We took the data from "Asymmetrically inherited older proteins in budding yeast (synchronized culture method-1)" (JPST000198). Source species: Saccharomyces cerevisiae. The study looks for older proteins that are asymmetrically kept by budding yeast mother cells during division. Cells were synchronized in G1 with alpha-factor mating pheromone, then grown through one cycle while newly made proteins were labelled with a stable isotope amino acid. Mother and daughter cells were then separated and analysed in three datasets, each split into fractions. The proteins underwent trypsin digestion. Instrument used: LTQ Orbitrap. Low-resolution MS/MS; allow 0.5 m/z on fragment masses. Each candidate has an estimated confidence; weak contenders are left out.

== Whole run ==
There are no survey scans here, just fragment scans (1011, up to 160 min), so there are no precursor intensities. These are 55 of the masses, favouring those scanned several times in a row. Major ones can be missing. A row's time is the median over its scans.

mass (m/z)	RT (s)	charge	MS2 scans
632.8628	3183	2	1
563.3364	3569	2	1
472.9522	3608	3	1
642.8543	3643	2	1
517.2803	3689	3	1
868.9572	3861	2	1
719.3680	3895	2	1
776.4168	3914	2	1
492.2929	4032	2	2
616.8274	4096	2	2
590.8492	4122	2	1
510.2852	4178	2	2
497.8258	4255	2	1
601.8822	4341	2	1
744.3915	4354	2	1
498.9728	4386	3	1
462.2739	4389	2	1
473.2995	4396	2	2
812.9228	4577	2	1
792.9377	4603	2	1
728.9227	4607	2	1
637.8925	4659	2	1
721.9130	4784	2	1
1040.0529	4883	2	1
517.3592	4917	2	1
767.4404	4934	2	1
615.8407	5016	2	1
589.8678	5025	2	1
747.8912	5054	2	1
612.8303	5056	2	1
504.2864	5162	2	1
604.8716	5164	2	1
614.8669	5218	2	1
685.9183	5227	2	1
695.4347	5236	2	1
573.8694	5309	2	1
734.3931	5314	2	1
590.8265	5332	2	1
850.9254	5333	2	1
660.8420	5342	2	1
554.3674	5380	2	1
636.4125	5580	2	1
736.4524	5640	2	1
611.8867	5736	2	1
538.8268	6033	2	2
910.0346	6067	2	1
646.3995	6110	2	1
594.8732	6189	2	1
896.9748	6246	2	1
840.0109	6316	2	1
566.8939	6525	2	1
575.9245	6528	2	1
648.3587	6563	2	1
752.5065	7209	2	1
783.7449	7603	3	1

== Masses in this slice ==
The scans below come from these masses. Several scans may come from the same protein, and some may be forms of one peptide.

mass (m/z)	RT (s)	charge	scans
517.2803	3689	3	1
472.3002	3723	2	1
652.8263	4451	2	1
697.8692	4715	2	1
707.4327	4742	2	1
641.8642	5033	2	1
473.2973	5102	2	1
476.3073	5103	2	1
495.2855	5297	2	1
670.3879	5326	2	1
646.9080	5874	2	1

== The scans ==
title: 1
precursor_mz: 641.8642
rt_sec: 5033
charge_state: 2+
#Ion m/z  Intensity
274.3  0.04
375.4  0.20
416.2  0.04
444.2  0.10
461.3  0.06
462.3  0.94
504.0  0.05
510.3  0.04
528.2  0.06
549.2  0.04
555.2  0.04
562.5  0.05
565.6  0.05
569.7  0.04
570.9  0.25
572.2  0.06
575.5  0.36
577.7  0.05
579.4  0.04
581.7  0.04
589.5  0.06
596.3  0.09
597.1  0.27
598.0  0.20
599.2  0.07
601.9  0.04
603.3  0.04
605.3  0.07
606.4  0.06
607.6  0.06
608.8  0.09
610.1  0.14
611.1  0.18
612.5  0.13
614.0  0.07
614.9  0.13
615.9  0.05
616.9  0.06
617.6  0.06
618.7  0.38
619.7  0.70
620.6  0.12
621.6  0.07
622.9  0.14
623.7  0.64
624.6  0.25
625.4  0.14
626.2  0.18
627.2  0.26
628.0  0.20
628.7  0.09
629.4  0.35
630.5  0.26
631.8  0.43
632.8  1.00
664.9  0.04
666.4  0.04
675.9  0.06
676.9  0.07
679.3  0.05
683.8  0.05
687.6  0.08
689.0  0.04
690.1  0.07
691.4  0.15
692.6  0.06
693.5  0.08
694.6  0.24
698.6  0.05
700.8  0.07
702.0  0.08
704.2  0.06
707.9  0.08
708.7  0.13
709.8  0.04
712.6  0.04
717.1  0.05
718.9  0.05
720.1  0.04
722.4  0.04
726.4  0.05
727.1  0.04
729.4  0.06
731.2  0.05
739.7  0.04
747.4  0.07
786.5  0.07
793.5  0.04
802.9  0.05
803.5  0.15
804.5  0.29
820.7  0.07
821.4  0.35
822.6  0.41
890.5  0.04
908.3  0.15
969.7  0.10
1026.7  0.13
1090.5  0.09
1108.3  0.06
Putative peptide: AANGFQLISTVR[+6.0201] [98%]
Explained peaks: 444.2 b5-NH3, 461.3 b5, 570.9 y10^2, 572.2 b6-NH3, 632.8 prec-H2O^2, 694.6 y6, 804.5 y7-H2O, 822.6 y7, 969.7 y8, 1026.7 y9

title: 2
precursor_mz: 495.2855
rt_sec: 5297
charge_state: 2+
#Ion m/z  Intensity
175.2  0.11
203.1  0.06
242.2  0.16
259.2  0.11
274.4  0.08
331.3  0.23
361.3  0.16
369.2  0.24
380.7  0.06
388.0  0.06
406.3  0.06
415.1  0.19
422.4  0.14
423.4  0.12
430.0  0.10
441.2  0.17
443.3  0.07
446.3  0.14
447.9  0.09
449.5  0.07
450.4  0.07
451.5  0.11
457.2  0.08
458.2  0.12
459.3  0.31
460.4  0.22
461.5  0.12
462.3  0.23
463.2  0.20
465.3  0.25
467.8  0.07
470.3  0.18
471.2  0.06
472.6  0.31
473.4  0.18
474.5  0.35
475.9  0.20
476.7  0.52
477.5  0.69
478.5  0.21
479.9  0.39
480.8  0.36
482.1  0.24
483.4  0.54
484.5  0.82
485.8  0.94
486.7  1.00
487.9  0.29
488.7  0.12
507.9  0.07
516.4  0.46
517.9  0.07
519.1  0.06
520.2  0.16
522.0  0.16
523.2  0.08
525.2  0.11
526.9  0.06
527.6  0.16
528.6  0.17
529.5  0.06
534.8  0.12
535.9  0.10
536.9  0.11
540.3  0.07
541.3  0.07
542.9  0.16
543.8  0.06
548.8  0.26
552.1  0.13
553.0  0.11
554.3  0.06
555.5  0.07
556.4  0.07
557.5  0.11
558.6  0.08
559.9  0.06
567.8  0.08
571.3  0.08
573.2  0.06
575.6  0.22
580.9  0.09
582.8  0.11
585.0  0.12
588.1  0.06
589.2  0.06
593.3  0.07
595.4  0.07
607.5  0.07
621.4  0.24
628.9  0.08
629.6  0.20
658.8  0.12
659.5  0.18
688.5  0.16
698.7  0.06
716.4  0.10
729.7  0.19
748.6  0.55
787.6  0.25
Putative peptide: AMVLLMGVR [90%]
Explained peaks: 175.2 y1 or a2, 203.1 b2, 331.3 y3, 462.3 y4, 486.7 prec-H2O^2, 575.6 y5, 659.5 b6, 688.5 y6, 716.4 b7, 787.6 y7

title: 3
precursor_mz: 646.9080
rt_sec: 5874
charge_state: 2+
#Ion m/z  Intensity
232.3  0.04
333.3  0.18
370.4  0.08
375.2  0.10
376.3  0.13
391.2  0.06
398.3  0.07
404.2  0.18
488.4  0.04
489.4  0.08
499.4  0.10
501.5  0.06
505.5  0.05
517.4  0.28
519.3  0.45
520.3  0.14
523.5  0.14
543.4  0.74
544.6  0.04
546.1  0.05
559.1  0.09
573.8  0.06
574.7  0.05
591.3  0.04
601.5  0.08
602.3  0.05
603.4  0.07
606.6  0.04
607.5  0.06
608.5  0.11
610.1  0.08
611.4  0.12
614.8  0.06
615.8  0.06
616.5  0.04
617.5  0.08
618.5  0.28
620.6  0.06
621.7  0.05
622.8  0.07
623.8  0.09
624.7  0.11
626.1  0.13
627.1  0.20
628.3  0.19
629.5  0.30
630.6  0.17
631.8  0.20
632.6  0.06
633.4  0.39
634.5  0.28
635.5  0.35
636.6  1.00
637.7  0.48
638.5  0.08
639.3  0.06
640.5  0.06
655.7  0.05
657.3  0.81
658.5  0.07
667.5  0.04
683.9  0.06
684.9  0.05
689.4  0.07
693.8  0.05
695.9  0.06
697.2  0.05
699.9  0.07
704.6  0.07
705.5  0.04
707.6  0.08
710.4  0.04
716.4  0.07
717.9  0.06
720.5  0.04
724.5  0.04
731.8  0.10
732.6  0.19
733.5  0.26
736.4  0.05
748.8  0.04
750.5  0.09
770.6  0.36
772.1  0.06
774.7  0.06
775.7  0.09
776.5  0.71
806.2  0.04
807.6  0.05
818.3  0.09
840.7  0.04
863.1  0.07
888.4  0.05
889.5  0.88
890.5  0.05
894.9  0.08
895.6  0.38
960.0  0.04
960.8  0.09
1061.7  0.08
Putative peptide: VIFYLAAIVRK [80%]
Explained peaks: 505.5 b4-H2O, 523.5 b4, 608.5 a5, 618.5 b5-H2O, 636.6 b5, 637.7 b5 13C, 657.3 y6, 689.4 b6-H2O, 707.6 b6, 770.6 y7

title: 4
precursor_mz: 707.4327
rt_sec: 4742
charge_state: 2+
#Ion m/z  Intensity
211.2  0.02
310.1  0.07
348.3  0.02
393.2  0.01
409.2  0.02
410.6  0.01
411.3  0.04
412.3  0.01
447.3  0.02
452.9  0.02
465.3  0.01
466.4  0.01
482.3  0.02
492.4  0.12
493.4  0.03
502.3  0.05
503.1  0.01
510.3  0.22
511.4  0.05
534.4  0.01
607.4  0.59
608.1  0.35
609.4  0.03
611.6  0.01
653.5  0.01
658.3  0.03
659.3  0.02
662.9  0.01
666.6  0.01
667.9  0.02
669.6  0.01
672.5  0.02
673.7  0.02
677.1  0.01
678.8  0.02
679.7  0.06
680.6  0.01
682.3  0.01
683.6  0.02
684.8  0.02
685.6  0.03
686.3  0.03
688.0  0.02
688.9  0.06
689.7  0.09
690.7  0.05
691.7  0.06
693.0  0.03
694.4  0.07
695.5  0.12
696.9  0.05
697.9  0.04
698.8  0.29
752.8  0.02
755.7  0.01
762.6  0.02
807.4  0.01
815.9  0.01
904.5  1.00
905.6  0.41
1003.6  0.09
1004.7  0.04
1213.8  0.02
Putative peptide: VTPIVPVPIHVSR [99%]
Explained peaks: 411.3 b4, 412.3 b4 13C, 482.3 a5, 492.4 b5-H2O, 493.4 b5-H2O 13C, 502.3 y9^2, 510.3 b5, 511.4 b5 13C, 607.4 b6, 698.8 prec-H2O^2, 904.5 y8, 905.6 y8 13C, 1003.6 y9, 1004.7 y9 13C, 1213.8 y11

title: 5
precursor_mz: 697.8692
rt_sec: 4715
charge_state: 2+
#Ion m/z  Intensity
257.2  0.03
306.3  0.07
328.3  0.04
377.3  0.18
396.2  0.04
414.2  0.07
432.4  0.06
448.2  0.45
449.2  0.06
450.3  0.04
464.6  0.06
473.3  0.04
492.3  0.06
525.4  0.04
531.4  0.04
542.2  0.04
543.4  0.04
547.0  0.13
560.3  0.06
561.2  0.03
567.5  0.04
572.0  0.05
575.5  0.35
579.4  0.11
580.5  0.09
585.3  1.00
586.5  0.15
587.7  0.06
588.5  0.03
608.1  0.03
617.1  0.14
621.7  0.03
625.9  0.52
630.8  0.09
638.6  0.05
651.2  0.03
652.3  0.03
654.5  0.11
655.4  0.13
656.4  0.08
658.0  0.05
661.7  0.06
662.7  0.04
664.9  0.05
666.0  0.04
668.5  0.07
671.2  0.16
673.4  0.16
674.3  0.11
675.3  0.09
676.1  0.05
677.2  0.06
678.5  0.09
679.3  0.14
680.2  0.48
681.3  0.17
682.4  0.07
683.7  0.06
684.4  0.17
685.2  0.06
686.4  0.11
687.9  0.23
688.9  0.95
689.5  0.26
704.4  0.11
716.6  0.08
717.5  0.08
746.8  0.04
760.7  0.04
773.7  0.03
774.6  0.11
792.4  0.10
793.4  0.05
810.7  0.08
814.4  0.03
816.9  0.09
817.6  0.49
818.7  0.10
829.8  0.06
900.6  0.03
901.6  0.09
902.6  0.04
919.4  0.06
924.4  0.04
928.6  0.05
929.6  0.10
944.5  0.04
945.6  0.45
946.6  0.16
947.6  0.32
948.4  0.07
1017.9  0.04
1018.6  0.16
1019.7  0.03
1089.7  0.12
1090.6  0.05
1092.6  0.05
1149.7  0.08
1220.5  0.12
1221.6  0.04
Putative peptide: GSTGFQILHAAMR[+6.0201] [99%]
Explained peaks: 547.0 y9^2, 560.3 b6-H2O, 575.5 y10^2, 625.9 y11^2, 673.4 b7-H2O, 688.9 prec-H2O^2, 704.4 y6, 817.6 y7, 818.7 y7 13C, 924.4 b9-NH3, 945.6 y8, 946.6 y8 13C, 1092.6 y9, 1149.7 y10

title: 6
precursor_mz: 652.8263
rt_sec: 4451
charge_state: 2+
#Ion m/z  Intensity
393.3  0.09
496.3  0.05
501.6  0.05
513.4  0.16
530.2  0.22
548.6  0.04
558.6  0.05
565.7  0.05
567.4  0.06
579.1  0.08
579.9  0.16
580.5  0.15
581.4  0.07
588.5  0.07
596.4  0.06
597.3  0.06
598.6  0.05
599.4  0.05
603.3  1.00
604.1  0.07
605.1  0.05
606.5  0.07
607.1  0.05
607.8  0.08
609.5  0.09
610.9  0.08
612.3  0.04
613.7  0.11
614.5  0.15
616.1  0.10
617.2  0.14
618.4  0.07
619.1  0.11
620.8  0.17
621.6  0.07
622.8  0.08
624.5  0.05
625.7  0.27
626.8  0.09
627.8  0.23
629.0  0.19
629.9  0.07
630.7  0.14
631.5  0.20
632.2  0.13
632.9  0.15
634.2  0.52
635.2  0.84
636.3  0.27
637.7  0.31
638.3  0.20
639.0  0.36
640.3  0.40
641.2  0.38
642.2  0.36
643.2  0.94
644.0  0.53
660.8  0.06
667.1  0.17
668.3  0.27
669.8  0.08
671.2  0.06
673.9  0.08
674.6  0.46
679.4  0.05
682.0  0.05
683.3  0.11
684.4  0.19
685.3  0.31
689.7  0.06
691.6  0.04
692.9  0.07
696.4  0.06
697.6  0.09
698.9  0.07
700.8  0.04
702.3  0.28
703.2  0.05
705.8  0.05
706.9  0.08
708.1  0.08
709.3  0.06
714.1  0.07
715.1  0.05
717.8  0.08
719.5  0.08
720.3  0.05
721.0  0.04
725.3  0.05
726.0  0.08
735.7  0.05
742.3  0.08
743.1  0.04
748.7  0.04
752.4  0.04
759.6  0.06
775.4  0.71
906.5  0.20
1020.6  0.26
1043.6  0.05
Putative peptide: GNLNMTAPIMSR [99%]
Explained peaks: 393.3 y3, 530.2 b5, 603.3 y5, 644.0 prec-H2O^2, 684.4 b7-H2O, 685.3 b7-NH3, 702.3 b7, 703.2 b7 13C, 775.4 y7, 906.5 y8, 1020.6 y9, 1043.6 b10

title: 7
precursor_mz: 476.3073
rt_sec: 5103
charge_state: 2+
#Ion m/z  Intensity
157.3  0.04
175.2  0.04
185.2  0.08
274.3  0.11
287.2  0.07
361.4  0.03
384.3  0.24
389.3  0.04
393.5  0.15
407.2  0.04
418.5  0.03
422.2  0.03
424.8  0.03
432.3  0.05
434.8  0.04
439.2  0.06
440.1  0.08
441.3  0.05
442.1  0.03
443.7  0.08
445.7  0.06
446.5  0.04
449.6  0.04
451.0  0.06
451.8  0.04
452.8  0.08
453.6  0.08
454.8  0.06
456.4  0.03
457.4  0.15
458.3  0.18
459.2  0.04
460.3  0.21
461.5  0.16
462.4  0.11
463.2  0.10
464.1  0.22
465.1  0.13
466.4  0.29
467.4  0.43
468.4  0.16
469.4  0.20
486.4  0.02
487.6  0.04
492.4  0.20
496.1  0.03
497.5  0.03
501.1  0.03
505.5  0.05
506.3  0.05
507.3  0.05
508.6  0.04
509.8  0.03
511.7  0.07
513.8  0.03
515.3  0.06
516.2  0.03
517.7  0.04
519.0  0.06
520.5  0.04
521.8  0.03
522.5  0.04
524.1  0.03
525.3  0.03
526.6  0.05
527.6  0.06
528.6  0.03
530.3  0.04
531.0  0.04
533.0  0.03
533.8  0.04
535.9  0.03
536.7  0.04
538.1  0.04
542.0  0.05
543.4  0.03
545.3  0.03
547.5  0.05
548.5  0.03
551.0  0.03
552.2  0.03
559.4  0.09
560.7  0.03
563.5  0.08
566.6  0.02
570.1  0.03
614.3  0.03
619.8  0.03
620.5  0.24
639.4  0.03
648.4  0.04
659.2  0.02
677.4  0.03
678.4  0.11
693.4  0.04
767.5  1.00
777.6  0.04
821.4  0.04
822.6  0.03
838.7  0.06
Putative peptide: IAFGAVLVR[+6.0201] [99%]
Explained peaks: 157.3 a2, 185.2 b2, 384.3 y7^2, 389.3 b4, 393.5 y3, 460.3 b5, 467.4 prec-H2O^2, 492.4 y4, 559.4 b6, 563.5 y5, 620.5 y6, 767.5 y7, 838.7 y8

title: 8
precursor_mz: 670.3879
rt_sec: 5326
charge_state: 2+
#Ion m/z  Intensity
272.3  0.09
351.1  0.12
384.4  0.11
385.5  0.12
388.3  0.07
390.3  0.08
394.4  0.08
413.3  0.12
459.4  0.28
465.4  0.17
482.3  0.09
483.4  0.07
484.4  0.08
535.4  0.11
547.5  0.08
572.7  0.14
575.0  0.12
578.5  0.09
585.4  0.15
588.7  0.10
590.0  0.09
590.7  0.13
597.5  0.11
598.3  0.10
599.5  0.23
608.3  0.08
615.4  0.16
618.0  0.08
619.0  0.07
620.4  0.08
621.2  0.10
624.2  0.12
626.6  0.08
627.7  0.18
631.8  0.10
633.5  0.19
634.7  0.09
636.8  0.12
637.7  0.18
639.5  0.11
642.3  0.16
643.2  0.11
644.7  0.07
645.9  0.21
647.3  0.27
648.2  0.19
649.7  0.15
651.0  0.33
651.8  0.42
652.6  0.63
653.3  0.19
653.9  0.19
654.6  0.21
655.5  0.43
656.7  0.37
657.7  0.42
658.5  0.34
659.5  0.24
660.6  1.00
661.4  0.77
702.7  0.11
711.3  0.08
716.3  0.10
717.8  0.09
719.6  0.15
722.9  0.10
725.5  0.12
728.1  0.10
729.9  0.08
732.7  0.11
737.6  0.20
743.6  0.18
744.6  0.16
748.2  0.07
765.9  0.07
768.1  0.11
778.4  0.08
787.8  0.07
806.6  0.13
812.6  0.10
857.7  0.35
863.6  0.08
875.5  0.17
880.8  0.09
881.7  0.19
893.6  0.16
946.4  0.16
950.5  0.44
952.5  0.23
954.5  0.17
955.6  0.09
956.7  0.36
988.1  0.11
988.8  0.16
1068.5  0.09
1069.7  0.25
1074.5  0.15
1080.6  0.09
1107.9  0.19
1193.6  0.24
Putative peptide: AAQLGSSFIAQLK[+6.0201] [99%]
Explained peaks: 384.4 b4, 394.4 y3, 413.3 a5, 465.4 y4, 535.4 y10^2, 578.5 y5, 599.5 y11^2, 615.4 b7, 725.5 y6, 812.6 y7, 875.5 b9, 946.4 b10, 956.7 y9, 1069.7 y10, 1074.5 b11

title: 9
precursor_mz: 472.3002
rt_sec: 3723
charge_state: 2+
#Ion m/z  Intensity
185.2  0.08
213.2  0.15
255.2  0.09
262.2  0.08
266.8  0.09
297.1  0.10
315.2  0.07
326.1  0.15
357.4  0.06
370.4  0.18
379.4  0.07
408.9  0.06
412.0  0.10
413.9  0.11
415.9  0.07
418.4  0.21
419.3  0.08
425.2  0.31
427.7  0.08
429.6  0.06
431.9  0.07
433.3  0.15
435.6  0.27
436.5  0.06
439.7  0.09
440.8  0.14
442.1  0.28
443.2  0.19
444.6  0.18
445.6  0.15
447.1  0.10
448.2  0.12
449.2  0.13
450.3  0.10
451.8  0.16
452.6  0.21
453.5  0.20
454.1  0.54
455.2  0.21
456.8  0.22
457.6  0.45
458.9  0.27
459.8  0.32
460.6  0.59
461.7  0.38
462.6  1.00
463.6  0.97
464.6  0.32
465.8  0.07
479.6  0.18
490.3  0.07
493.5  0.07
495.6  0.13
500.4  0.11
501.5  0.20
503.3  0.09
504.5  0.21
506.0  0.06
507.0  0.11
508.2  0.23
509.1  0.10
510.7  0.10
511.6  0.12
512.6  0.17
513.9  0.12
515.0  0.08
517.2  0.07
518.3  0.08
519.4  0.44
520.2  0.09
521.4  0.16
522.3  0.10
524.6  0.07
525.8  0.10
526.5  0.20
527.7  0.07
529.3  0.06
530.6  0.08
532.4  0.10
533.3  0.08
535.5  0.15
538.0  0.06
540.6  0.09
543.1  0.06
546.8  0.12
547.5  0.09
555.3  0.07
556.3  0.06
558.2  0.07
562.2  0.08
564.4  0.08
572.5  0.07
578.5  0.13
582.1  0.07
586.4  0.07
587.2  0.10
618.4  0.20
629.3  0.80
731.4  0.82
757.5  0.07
Putative peptide: VILVTGVSR [95%]
Explained peaks: 185.2 a2, 213.2 b2, 262.2 y2, 326.1 b3, 418.4 y4, 419.3 y4 13C, 425.2 b4, 519.4 y5, 520.2 y5 13C, 526.5 b5, 618.4 y6, 731.4 y7

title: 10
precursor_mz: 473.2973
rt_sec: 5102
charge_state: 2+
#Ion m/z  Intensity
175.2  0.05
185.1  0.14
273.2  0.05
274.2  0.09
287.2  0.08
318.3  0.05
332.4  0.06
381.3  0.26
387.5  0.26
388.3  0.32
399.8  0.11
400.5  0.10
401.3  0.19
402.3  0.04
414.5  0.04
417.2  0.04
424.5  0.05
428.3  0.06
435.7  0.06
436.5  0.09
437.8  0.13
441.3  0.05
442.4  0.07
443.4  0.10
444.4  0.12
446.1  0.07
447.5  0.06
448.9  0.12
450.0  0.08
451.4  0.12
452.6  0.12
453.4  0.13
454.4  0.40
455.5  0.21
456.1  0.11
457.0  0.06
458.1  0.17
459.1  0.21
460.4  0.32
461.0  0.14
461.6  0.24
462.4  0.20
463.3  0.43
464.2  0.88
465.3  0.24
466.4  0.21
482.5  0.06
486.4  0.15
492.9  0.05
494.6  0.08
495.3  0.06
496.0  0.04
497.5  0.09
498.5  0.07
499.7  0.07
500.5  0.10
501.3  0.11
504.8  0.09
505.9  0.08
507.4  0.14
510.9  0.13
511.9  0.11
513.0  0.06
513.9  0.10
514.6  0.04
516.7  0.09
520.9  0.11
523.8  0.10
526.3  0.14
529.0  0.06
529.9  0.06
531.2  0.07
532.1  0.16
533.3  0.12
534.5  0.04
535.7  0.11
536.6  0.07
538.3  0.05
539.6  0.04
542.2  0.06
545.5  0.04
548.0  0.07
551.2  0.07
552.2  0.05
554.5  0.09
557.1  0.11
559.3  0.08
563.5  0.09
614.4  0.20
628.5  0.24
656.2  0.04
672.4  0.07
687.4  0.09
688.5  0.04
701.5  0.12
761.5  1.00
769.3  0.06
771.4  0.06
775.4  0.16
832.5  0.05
Relative to scan 7, this peptide measures about 6.02 Da lighter. Shared peaks include scan 7's b2, b5 and b6. Moved by the same mass, divided by the ion's charge: that scan's y3 to 387.5, y4 to 486.4, y6 to 614.4, y7 to 761.5, y7^2 to 381.3.
Putative peptide: IAFGAVLVR [99%]
Explained peaks: 175.2 y1, 185.1 b2, 274.2 y2, 332.4 b3, 381.3 y7^2, 387.5 y3, 442.4 b5-H2O, 460.4 b5, 464.2 prec-H2O^2, 486.4 y4, 559.3 b6, 614.4 y6, 672.4 b7, 761.5 y7, 832.5 y8

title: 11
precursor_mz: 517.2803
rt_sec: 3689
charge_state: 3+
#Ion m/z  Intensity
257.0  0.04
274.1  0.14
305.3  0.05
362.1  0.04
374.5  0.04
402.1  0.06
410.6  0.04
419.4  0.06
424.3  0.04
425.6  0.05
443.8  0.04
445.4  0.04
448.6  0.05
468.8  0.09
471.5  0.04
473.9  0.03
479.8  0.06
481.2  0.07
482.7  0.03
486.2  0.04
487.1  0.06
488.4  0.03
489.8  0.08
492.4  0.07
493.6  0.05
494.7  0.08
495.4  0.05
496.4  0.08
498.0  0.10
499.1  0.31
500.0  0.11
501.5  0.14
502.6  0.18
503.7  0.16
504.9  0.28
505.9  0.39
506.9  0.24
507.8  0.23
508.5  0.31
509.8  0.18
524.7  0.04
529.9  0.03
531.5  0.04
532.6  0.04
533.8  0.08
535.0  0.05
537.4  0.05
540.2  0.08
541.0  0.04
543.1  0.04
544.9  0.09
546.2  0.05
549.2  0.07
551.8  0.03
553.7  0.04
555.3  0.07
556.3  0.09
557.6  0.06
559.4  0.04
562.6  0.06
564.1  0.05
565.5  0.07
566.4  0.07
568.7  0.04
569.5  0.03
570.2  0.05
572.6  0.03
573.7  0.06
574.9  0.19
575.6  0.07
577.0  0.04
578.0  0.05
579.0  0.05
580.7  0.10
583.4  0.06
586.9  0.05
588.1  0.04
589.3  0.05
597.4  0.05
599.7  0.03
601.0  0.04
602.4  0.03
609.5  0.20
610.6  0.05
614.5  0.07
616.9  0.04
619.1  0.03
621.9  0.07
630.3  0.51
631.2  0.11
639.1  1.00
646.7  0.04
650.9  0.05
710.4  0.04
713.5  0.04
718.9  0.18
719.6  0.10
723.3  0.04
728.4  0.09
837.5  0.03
Putative peptide: LC[+57.0215]QIVVNNPSLHR [99%]
Explained peaks: 274.1 b2, 468.8 y8^2, 574.9 y10^2, 609.5 y5, 610.6 y5 13C, 639.1 y11^2, 718.9 y12^2, 723.3 y6, 837.5 y7

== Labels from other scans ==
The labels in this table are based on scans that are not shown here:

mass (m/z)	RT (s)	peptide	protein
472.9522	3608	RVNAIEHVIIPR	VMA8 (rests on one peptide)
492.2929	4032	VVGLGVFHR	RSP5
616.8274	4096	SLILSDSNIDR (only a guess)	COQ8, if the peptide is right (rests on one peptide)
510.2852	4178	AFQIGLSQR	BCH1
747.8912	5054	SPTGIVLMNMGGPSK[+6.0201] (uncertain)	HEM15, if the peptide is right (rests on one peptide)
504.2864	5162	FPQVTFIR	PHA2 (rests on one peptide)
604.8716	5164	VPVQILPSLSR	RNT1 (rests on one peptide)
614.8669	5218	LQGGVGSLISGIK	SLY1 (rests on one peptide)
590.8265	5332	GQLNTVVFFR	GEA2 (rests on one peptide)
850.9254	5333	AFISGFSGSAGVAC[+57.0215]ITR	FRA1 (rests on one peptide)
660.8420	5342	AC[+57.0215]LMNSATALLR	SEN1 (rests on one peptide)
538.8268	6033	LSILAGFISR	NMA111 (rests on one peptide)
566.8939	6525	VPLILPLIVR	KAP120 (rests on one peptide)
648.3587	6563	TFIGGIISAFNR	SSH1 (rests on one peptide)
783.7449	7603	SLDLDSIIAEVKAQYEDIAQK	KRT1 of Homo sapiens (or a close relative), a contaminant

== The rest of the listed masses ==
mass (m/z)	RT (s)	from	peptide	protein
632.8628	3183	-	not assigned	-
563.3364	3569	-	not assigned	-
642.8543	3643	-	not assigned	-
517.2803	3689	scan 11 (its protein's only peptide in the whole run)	LC[+57.0215]QIVVNNPSLHR	APL3 (rests on one peptide)
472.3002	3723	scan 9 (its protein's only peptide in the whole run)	VILVTGVSR	YIR035C (rests on one peptide)
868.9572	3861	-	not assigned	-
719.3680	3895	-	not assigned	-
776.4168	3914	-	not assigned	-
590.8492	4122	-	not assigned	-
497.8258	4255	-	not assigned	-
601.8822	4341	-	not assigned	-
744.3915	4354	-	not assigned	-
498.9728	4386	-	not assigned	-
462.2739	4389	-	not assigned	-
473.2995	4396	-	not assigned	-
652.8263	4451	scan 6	GNLNMTAPIMSR	MCM6
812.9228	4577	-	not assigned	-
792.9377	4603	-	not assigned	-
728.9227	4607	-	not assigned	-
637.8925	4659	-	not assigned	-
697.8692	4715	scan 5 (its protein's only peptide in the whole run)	GSTGFQILHAAMR[+6.0201]	PUF6 (rests on one peptide)
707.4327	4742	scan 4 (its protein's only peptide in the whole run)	VTPIVPVPIHVSR	GPI16 (rests on one peptide)
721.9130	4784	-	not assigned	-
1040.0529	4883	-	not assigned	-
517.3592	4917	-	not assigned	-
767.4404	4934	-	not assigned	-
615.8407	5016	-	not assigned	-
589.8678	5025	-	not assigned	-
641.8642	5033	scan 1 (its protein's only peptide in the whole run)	AANGFQLISTVR[+6.0201]	MDN1 (rests on one peptide)
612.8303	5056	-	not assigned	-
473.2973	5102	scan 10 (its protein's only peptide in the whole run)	IAFGAVLVR	NOP14 (rests on one peptide)
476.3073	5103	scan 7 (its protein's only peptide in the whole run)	IAFGAVLVR[+6.0201]	NOP14 (rests on one peptide)
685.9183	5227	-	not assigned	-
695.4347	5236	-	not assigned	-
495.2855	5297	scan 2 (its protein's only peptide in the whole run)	AMVLLMGVR	GTR2 (rests on one peptide)
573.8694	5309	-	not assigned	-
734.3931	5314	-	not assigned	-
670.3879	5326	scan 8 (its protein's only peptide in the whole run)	AAQLGSSFIAQLK[+6.0201]	CAR2 (rests on one peptide)
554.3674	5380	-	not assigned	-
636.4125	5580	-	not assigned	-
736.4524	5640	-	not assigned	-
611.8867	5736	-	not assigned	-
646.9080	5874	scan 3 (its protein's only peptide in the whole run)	VIFYLAAIVRK (uncertain)	GPI15, if the peptide is right (rests on one peptide)
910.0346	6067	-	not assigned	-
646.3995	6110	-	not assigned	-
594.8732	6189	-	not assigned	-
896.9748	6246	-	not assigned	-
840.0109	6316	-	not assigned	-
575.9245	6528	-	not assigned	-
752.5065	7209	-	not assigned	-